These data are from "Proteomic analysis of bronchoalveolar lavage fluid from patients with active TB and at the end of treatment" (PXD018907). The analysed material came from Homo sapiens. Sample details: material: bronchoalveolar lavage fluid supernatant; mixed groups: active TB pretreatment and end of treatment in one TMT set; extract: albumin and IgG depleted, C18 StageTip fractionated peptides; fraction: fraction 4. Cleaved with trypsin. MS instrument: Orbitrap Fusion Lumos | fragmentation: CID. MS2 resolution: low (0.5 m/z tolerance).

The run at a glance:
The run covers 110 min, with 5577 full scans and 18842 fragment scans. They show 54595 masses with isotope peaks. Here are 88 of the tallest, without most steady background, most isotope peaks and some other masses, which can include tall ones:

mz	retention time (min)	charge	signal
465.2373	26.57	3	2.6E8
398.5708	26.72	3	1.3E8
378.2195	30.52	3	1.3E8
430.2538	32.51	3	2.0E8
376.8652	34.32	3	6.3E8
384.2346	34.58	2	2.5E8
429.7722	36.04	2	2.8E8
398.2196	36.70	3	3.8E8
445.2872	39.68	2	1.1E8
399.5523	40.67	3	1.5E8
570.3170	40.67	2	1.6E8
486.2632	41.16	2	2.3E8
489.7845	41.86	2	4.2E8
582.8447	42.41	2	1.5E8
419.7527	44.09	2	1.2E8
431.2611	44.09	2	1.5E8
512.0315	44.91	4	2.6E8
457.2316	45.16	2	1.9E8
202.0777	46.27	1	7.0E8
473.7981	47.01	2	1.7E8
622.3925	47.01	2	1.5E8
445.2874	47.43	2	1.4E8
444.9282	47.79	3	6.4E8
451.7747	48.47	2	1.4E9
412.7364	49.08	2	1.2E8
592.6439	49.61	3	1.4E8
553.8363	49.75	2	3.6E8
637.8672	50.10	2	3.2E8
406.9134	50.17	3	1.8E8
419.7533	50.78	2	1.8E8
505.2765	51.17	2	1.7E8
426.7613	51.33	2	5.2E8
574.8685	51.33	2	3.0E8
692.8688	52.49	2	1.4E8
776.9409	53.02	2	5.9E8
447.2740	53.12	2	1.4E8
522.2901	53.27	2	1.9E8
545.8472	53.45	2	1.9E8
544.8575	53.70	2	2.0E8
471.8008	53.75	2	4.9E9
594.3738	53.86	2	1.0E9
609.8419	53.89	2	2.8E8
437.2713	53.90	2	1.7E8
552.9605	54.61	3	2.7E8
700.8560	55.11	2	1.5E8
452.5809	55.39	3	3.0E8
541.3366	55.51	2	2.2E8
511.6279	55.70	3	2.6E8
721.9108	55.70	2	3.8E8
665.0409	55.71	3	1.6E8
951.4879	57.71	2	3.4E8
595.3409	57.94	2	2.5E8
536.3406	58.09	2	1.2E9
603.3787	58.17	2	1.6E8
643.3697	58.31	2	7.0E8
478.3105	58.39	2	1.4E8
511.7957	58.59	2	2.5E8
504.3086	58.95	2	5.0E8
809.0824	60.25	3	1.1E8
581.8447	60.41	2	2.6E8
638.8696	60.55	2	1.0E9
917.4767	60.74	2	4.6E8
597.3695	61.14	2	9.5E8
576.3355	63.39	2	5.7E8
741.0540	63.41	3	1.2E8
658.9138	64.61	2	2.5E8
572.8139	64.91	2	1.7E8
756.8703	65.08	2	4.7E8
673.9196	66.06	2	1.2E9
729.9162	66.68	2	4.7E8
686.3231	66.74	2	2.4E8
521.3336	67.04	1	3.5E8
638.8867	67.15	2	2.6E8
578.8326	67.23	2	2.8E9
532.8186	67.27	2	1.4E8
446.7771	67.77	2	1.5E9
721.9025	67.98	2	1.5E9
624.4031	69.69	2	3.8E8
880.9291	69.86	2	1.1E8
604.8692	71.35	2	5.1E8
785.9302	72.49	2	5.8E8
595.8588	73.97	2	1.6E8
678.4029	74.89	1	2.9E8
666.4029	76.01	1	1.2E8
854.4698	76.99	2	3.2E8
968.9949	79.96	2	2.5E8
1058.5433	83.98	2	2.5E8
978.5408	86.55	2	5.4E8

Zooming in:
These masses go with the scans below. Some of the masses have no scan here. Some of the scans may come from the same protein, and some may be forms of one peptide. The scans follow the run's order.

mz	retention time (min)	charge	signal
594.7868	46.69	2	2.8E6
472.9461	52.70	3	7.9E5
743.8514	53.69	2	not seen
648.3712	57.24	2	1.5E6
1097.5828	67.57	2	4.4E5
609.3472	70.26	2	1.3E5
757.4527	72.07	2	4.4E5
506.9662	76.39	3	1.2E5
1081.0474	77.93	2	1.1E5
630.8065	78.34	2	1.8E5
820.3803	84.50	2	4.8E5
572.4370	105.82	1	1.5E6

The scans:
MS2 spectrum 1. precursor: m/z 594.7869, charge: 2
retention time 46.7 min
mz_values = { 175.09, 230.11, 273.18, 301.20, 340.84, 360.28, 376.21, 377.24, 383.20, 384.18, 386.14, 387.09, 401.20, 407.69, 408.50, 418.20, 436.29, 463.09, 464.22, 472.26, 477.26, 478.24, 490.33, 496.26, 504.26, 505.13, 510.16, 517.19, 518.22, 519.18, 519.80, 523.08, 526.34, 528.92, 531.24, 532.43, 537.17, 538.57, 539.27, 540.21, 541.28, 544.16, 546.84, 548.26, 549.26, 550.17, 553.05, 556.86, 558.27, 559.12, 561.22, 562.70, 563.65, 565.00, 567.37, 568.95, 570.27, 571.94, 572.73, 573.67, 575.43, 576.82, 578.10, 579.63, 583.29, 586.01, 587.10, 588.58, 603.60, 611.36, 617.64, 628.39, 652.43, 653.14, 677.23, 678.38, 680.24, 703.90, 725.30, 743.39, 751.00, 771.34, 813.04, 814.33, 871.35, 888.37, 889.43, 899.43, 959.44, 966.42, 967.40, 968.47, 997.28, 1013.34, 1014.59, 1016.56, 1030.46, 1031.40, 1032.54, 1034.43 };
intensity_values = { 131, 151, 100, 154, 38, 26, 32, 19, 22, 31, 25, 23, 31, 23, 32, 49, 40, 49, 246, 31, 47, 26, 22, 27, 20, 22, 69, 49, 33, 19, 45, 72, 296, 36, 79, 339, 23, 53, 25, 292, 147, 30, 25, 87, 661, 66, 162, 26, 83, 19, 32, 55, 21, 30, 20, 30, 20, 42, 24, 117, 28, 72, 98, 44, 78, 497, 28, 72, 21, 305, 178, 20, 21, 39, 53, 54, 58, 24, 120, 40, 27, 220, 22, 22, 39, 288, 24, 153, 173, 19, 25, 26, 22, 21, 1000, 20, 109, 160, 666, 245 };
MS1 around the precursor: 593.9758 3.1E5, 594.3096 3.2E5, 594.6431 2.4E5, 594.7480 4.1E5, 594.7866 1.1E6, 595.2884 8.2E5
Peptide: (+229.16)-AYFC(+57.02)QDR
Probability: 99%
Marked peaks: 175.09 is y1, 273.18 is a1, 301.20 is b1, 401.20 is y3-NH3, 418.20 is y3, 436.29 is a2, 464.22 is b2, 561.22 is y4-NH3, 578.10 is y4, 583.29 is a3, 586.01 is precursor-H2O^2, 611.36 is b3, 725.30 is y5, 743.39 is a4, 771.34 is b4, 888.37 is y6, 889.43 is y6 13C, 899.43 is b5, 1014.59 is b6

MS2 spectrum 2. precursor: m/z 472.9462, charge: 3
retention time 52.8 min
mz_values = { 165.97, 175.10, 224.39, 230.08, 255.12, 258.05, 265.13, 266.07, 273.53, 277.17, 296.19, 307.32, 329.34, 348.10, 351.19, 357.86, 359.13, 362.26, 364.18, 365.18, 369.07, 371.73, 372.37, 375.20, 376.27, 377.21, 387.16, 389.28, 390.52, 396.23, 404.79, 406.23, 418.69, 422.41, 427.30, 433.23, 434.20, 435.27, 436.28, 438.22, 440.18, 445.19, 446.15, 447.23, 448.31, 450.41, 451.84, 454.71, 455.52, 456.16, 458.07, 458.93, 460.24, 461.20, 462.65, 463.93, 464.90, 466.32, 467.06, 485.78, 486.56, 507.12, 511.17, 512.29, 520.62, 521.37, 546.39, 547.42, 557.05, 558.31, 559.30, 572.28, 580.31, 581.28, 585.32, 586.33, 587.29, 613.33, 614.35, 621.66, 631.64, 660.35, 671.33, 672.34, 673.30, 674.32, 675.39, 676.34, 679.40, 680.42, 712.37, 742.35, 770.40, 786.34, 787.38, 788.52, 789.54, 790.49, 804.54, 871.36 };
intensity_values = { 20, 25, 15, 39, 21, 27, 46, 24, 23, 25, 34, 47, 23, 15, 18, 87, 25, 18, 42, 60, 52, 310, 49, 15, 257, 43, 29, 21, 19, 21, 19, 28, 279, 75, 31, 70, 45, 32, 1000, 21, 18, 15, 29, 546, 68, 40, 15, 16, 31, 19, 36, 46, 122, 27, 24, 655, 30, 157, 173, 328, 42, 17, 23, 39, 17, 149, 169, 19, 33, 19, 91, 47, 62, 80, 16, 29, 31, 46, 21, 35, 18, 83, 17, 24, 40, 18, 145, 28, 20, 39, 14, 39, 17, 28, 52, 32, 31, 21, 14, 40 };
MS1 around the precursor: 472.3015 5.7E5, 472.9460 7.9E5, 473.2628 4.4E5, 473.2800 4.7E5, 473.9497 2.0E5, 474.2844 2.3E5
Peptide: (+229.16)-VHFEEVAK(+229.16)
Probability: 99%
Marked peaks: 357.86 is y7-H2O^3 or y7-NH3^3, 371.73 is b4^2, 376.27 is y1, 377.21 is y1 13C, 436.28 is b5^2, 447.23 is y2, 466.32 is b2, 467.06 is precursor-H2O^3, 485.78 is b6^2, 521.37 is b7^2, 546.39 is y3, 547.42 is y3 13C, 613.33 is b3, 614.35 is b3 13C, 675.39 is y4, 676.34 is y4 13C, 742.35 is b4, 871.36 is b5

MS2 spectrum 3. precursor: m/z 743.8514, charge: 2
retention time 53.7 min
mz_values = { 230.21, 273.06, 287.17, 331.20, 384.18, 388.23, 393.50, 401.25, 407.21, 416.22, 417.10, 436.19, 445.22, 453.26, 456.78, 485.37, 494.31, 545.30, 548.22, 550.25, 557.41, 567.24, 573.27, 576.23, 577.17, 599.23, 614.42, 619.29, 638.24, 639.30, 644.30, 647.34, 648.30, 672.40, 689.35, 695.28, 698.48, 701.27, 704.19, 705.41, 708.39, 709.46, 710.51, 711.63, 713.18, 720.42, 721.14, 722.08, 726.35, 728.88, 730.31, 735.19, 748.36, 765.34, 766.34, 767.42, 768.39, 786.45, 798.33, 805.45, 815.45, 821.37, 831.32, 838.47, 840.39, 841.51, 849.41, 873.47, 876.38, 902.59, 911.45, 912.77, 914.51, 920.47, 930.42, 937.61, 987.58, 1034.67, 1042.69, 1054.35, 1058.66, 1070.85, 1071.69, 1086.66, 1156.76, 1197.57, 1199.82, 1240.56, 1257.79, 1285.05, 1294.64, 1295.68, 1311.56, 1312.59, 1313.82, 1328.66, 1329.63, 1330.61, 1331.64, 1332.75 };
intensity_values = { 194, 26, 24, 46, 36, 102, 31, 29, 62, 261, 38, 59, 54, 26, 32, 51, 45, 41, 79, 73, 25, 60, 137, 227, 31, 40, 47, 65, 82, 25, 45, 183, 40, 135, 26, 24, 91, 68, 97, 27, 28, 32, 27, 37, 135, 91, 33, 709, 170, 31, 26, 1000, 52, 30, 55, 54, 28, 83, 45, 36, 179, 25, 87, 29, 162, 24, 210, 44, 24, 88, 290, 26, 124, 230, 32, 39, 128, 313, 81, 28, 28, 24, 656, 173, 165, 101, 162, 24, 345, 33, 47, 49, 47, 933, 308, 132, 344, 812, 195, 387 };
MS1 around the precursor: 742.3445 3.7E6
Peptide: (+229.16)-WC(+57.02)ATTANYDR
Probability: 99%
Marked peaks: 388.23 is a1, 416.22 is b1, 417.10 is b1 13C, 436.19 is y3-NH3, 453.26 is y3, 548.22 is a2, 550.25 is y4-NH3, 567.24 is y4, 576.23 is b2, 577.17 is b2 13C, 619.29 is a3, 638.24 is y5, 639.30 is y5 13C, 647.34 is b3, 648.30 is b3 13C, 720.42 is a4, 730.31 is b4-H2O, 735.19 is precursor-H2O^2, 748.36 is b4, 831.32 is b5-H2O, 840.39 is y7, 841.51 is y7 13C, 849.41 is b5, 911.45 is y8, 920.47 is b6, 1034.67 is b7, 1071.69 is y9, 1197.57 is b8, 1294.64 is b9-H2O, 1312.59 is b9

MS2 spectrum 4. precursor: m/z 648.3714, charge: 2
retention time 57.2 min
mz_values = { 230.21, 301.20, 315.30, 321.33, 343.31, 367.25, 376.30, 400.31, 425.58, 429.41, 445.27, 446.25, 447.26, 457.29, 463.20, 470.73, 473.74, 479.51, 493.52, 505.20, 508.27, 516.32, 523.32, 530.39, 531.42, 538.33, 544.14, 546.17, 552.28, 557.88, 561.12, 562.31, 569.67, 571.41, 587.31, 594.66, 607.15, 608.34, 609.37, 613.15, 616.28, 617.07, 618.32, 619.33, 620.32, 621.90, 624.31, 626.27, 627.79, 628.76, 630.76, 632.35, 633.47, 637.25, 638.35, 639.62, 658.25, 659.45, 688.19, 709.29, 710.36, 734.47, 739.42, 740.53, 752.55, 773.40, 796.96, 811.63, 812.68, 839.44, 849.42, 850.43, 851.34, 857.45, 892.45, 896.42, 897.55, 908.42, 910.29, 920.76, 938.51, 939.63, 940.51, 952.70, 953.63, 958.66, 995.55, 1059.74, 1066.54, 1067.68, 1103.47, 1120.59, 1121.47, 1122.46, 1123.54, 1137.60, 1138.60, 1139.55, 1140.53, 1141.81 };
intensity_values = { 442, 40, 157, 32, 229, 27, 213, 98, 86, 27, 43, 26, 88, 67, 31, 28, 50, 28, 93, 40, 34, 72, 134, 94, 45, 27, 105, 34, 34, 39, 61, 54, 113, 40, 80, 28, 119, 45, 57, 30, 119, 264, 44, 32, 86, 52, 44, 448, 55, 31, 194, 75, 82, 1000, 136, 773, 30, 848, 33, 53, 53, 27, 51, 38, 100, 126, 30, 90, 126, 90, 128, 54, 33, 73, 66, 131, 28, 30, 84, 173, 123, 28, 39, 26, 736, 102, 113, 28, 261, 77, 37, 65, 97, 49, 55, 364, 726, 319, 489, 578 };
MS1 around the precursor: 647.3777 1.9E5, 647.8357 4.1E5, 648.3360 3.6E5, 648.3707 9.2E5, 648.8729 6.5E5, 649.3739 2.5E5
Peptide: (+229.16)-LGGSDNFK(+229.16)
Probability: 99%
Marked peaks: 315.30 is a1, 343.31 is b1, 376.30 is y1, 400.31 is b2, 429.41 is a3, 457.29 is b3, 523.32 is y2, 620.32 is y3-NH3, 637.25 is y3, 638.35 is y3 13C, 639.62 is precursor-H2O^2, 659.45 is b5, 734.47 is y4-H2O, 752.55 is y4, 773.40 is b6, 839.44 is y5, 896.42 is y6, 897.55 is y6 13C, 953.63 is y7

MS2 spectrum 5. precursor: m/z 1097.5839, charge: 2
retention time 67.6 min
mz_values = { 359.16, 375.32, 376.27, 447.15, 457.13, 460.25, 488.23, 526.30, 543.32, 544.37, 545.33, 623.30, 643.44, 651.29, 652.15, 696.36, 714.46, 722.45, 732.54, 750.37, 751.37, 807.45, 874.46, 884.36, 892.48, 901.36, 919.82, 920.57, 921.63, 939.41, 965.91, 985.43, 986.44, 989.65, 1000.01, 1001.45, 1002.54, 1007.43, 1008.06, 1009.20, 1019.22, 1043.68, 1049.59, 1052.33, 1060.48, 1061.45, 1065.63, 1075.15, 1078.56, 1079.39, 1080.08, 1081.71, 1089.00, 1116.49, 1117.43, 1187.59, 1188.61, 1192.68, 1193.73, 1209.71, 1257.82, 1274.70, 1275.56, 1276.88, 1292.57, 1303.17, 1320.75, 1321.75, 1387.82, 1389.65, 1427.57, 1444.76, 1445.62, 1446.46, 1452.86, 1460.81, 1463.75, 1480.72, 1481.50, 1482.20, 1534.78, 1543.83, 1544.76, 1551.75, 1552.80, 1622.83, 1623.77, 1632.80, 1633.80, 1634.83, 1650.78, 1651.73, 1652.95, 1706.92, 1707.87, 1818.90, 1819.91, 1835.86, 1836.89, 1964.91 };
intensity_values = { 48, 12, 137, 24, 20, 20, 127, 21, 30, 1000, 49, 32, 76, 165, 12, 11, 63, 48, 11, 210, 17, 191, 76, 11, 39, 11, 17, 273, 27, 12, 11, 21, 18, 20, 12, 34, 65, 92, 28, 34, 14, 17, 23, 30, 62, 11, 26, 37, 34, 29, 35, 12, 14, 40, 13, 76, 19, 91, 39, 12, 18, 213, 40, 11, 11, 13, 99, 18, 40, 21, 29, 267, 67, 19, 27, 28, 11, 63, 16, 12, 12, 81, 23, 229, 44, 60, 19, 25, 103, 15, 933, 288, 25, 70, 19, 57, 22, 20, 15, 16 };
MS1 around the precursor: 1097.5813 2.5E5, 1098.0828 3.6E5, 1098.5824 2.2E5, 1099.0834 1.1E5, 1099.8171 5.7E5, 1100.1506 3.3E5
Peptide: (+229.16)-EEYVGLSANQC(+57.02)AVPAK(+229.16)
Probability: 99%
Marked peaks: 359.16 is b1, 376.27 is y1, 488.23 is b2, 526.30 is y3-H2O, 544.37 is y3, 545.33 is y3 13C, 623.30 is a3, 643.44 is y4, 651.29 is b3, 652.15 is b3 13C, 714.46 is y5, 722.45 is a4, 750.37 is b4, 751.37 is b4 13C, 807.45 is b5, 874.46 is y6, 892.48 is a6, 920.57 is b6, 921.63 is b6 13C, 985.43 is y7-NH3, 1002.54 is y7, 1007.43 is b7, 1060.48 is b8-H2O, 1061.45 is b8-H2O 13C, 1078.56 is b8, 1079.39 is b8 13C, 1116.49 is y8, 1117.43 is y8 13C, 1187.59 is y9, 1188.61 is y9 13C, 1192.68 is b9, 1193.73 is b9 13C, 1274.70 is y10, 1275.56 is y10 13C, 1320.75 is b10, 1321.75 is b10 13C, 1387.82 is y11, 1444.76 is y12, 1445.62 is y12 13C, 1480.72 is b11, 1543.83 is y13, 1544.76 is y13 13C, 1551.75 is b12, 1552.80 is b12 13C, 1622.83 is a13, 1632.80 is b13-H2O, 1633.80 is b13-NH3, 1634.83 is b13-NH3 13C, 1650.78 is b13, 1651.73 is b13 13C, 1706.92 is y14, 1707.87 is y14 13C

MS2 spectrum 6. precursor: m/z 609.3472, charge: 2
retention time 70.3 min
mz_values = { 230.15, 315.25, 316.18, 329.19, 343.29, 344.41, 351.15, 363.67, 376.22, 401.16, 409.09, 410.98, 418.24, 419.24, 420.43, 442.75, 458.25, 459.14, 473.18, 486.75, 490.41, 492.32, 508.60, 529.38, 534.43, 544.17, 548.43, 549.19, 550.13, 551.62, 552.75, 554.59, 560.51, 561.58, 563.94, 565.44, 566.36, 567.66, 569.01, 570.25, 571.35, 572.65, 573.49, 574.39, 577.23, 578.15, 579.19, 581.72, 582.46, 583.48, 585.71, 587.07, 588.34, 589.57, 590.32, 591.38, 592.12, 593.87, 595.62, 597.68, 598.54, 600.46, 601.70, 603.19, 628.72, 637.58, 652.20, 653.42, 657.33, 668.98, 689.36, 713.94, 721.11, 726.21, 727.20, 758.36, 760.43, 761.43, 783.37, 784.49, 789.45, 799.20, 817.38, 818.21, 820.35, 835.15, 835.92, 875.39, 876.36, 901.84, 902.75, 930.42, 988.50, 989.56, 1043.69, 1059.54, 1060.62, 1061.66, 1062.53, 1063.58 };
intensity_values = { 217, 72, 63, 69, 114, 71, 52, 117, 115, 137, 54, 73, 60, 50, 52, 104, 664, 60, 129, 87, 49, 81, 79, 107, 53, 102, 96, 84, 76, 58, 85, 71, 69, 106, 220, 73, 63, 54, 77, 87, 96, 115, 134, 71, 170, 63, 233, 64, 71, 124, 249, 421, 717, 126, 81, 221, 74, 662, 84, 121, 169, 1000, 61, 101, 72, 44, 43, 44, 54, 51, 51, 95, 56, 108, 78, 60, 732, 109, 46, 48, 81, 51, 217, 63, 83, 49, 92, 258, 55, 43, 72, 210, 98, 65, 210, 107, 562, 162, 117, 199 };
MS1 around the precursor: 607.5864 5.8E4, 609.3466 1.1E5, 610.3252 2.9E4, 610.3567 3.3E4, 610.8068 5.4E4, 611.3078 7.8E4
Peptide: (+229.16)-LDAQC(+57.02)LLR
Probability: 99%
Marked peaks: 315.25 is a1, 343.29 is b1, 401.16 is y3, 458.25 is b2, 459.14 is b2 13C, 529.38 is b3, 600.46 is precursor-H2O^2, 657.33 is b4, 689.36 is y5, 760.43 is y6, 761.43 is y6 13C, 817.38 is b5, 818.21 is b5 13C, 875.39 is y7, 876.36 is y7 13C, 930.42 is b6, 1043.69 is b7

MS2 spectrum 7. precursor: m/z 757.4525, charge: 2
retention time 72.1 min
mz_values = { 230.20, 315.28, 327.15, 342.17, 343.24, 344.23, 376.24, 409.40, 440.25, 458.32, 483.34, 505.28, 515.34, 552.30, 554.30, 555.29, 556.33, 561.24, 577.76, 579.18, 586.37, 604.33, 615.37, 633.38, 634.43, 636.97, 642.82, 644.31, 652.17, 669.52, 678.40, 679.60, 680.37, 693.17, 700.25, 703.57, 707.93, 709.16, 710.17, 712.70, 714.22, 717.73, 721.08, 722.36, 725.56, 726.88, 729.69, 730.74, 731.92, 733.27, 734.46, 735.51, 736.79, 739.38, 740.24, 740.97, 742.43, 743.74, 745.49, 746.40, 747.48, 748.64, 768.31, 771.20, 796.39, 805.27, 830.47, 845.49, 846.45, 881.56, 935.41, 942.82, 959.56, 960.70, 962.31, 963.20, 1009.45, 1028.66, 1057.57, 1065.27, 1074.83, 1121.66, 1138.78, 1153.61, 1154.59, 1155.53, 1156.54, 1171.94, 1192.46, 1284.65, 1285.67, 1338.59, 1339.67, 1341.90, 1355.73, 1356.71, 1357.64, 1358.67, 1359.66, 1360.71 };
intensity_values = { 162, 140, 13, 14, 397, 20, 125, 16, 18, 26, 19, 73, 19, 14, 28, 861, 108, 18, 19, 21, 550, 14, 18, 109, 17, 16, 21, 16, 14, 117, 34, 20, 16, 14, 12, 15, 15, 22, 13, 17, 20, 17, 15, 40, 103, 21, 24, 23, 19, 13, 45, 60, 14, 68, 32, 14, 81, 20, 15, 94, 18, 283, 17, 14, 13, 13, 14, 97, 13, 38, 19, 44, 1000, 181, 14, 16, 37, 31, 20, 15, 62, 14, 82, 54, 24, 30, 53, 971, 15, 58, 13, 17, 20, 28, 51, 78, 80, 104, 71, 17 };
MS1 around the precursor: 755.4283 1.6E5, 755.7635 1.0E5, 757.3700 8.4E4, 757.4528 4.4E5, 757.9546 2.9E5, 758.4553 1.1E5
Peptide: (+229.16)-LPN(+0.98)NVLQEK(+229.16)
Probability: 75%
Lower-ranked matches: (+229.16)-LPNN(+0.98)VLQEK(+229.16) (confidence 25%)
Marked peaks, taking the likeliest candidate: 315.28 is a1, 343.24 is b1, 376.24 is y1, 505.28 is y2, 555.29 is b3, 556.33 is b3 13C, 586.37 is y8^2, 633.38 is y3, 634.43 is y3 13C, 669.52 is b4, 746.40 is y4, 747.48 is y4 13C, 748.64 is precursor-H2O^2, 845.49 is y5, 846.45 is y5 13C, 881.56 is b6, 959.56 is y6, 960.70 is y6 13C, 1009.45 is b7, 1138.78 is b8, 1153.61 is y8-H2O

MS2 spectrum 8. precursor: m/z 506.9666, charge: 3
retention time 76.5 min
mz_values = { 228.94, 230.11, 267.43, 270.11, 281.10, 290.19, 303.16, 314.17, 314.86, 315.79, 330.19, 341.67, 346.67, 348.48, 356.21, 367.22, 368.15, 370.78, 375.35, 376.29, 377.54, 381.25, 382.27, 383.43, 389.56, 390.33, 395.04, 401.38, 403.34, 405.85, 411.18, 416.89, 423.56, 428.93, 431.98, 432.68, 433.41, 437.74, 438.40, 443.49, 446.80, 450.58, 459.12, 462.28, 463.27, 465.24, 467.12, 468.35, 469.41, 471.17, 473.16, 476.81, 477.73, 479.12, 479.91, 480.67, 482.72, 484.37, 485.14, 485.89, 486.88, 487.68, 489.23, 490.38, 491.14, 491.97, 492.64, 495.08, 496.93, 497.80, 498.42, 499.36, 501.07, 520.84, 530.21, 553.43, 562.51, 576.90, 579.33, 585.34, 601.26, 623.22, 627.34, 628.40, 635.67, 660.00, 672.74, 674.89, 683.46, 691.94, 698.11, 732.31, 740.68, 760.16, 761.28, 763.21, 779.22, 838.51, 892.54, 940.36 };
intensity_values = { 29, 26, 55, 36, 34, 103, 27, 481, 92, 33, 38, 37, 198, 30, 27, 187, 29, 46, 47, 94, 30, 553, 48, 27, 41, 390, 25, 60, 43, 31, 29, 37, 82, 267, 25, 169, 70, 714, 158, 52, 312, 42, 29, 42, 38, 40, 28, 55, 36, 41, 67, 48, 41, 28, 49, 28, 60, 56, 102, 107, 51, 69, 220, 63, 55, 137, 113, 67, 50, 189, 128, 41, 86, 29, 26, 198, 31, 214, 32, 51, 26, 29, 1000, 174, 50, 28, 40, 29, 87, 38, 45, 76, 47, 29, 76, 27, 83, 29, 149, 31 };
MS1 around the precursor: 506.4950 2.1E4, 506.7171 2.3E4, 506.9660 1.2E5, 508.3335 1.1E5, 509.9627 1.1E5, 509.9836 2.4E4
Peptide: (+229.16)-HPDLSIPELLR
Probability: 99%
Marked peaks: 290.19 is b3^2, 314.17 is y5^2, 346.67 is b4^2, 367.22 is b1, 368.15 is b1 13C, 381.25 is b5-H2O^2, 390.33 is b5^2, 401.38 is y3, 437.74 is b6-H2O^2, 446.80 is b6^2, 501.07 is precursor-H2O^3, 576.90 is y10^2, 579.33 is b3, 627.34 is y5, 628.40 is y5 13C, 779.22 is b5, 892.54 is b6

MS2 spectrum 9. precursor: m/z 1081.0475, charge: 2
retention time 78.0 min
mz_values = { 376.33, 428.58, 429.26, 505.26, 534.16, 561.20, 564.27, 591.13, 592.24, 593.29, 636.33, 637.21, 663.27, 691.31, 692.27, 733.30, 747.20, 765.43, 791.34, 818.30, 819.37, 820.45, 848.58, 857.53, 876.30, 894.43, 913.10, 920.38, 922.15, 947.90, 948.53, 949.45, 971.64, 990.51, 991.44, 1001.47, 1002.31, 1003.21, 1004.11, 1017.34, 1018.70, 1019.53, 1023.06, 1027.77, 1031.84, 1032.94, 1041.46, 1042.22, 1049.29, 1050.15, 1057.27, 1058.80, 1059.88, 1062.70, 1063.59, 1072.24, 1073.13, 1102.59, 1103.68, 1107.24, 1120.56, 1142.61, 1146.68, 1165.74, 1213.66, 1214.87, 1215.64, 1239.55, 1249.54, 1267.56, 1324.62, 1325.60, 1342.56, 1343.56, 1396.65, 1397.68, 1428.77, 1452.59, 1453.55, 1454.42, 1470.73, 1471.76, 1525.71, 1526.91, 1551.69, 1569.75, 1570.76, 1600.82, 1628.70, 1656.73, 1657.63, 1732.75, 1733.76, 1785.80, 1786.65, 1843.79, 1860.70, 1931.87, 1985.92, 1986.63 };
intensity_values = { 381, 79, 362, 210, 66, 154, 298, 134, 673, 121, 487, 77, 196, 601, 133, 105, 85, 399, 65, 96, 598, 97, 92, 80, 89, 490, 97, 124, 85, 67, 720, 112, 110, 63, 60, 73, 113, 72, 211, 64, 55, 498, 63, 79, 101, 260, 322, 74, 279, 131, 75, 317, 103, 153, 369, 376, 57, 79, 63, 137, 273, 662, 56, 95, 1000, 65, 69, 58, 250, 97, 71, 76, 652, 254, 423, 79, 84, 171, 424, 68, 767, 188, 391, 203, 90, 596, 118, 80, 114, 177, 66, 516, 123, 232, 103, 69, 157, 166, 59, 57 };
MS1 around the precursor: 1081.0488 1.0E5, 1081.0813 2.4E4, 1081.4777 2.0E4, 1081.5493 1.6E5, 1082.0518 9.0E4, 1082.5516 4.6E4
Peptide: (+229.16)-AQYVQEATFEEMEK(+229.16)
Probability: 99%
Marked peaks: 376.33 is y1, 429.26 is b2, 505.26 is y2, 564.27 is a3, 592.24 is b3, 593.29 is b3 13C, 636.33 is y3, 637.21 is y3 13C, 691.31 is b4, 692.27 is b4 13C, 765.43 is y4, 791.34 is a5, 819.37 is b5, 820.45 is b5 13C, 894.43 is y5, 922.15 is y13-H2O^2, 948.53 is b6, 949.45 is b6 13C, 1001.47 is b7-H2O, 1019.53 is b7, 1041.46 is y6, 1072.24 is precursor-H2O^2, 1102.59 is b8-H2O, 1120.56 is b8, 1142.61 is y7, 1213.66 is y8, 1239.55 is a9, 1249.54 is b9-H2O, 1267.56 is b9, 1324.62 is y9-H2O, 1325.60 is y9-NH3, 1342.56 is y9, 1343.56 is y9 13C, 1396.65 is b10, 1397.68 is b10 13C, 1452.59 is y10-H2O, 1470.73 is y10, 1471.76 is y10 13C, 1525.71 is b11, 1526.91 is b11 13C, 1551.69 is y11-H2O, 1569.75 is y11, 1570.76 is y11 13C, 1656.73 is b12, 1657.63 is b12 13C, 1732.75 is y12, 1733.76 is y12 13C, 1785.80 is b13, 1786.65 is b13 13C, 1843.79 is y13-NH3

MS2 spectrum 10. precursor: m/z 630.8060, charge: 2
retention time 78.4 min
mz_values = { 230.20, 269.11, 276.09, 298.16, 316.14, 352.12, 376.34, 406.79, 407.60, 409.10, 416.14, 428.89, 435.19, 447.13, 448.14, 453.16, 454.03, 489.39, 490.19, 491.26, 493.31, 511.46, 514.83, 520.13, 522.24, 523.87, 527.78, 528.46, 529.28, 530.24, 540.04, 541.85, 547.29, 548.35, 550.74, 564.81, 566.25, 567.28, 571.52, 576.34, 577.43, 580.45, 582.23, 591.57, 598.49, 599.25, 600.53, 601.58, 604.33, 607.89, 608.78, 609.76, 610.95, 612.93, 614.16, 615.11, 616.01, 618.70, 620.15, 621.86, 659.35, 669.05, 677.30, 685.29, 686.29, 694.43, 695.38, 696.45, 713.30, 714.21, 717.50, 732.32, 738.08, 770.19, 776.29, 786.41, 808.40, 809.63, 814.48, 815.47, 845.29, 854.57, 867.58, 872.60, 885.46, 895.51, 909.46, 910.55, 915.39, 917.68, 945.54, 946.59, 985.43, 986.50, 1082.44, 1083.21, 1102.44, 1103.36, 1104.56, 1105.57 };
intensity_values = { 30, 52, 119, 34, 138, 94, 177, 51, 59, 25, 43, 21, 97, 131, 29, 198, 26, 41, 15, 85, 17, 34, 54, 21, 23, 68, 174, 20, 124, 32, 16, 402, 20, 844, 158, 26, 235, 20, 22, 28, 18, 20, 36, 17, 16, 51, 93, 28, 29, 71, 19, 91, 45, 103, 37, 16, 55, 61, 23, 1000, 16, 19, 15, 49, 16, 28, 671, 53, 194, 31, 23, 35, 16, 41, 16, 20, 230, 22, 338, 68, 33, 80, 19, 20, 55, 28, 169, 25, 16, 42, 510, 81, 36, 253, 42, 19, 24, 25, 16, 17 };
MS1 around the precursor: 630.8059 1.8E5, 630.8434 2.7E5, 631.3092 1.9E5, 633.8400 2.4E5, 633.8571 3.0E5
Peptide: (+229.16)-WLVGEMHC(+57.02)
Probability: 98%
Marked peaks: 298.16 is y2-H2O, 316.14 is y2, 447.13 is y3, 448.14 is y3 13C, 529.28 is b2, 530.24 is b2 13C, 541.85 is b7^2, 600.53 is a3, 621.86 is precursor-H2O^2, 732.32 is y6, 814.48 is b5, 815.47 is b5 13C, 845.29 is y7, 945.54 is b6, 946.59 is b6 13C

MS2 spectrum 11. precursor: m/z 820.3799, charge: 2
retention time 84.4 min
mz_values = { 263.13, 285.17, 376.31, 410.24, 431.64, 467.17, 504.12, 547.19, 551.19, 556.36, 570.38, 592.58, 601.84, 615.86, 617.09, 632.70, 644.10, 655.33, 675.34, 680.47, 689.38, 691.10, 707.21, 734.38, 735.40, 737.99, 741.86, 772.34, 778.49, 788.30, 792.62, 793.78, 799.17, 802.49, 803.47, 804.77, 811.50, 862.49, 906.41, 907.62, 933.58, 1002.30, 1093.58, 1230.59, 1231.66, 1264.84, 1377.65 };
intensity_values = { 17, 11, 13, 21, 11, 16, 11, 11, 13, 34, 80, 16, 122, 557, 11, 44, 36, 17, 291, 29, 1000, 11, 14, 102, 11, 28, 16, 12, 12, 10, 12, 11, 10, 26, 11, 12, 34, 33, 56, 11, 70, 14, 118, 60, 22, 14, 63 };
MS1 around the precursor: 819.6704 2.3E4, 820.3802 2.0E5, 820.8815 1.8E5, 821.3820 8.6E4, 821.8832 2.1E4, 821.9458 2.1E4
Peptide: (+229.16)-FGNADGAAC(+57.02)HFPF
Probability: 99%
Marked peaks: 263.13 is y2, 410.24 is y3, 615.86 is b10^2, 689.38 is y5-H2O or b11^2, 734.38 is b5, 735.40 is b5 13C, 737.99 is b12^2, 811.50 is precursor-H2O^2, 862.49 is b7, 906.41 is y8, 933.58 is b8, 1093.58 is b9, 1230.59 is b10, 1231.66 is b10 13C, 1377.65 is b11

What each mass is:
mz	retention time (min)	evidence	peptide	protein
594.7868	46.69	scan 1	(+229.16)-AYFC(+57.02)QDR	MMP9
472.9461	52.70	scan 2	(+229.16)-VHFEEVAK(+229.16)	AFM
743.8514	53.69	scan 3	(+229.16)-WC(+57.02)ATTANYDR	MMP9
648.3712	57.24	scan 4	(+229.16)-LGGSDNFK(+229.16)	PTGES3
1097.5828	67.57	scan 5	(+229.16)-EEYVGLSANQC(+57.02)AVPAK(+229.16)	TFF3
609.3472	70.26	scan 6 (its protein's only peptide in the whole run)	(+229.16)-LDAQC(+57.02)LLR	SPATA18 (rests on one peptide)
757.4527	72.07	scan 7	(+229.16)-LPN(+0.98)NVLQEK(+229.16) (site uncertain)	AFM
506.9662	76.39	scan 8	(+229.16)-HPDLSIPELLR	AFM
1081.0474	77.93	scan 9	(+229.16)-AQYVQEATFEEMEK(+229.16)	AFM
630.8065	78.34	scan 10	(+229.16)-WLVGEMHC(+57.02)	C7
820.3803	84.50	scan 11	(+229.16)-FGNADGAAC(+57.02)HFPF	MMP9
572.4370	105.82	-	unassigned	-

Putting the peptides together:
- Scans 1, 3 and 11: 3 peptides of Matrix metalloproteinase-9 (MMP9, P14780). These scans cover residues 222-234, 313-322 and 671-677 of its 707 residues.
- Scans 2, 7, 8 and 9: 4 peptides of Afamin (AFM, P43652). These scans cover residues 52-65, 89-97, 183-190 and 362-372 of its 599 residues.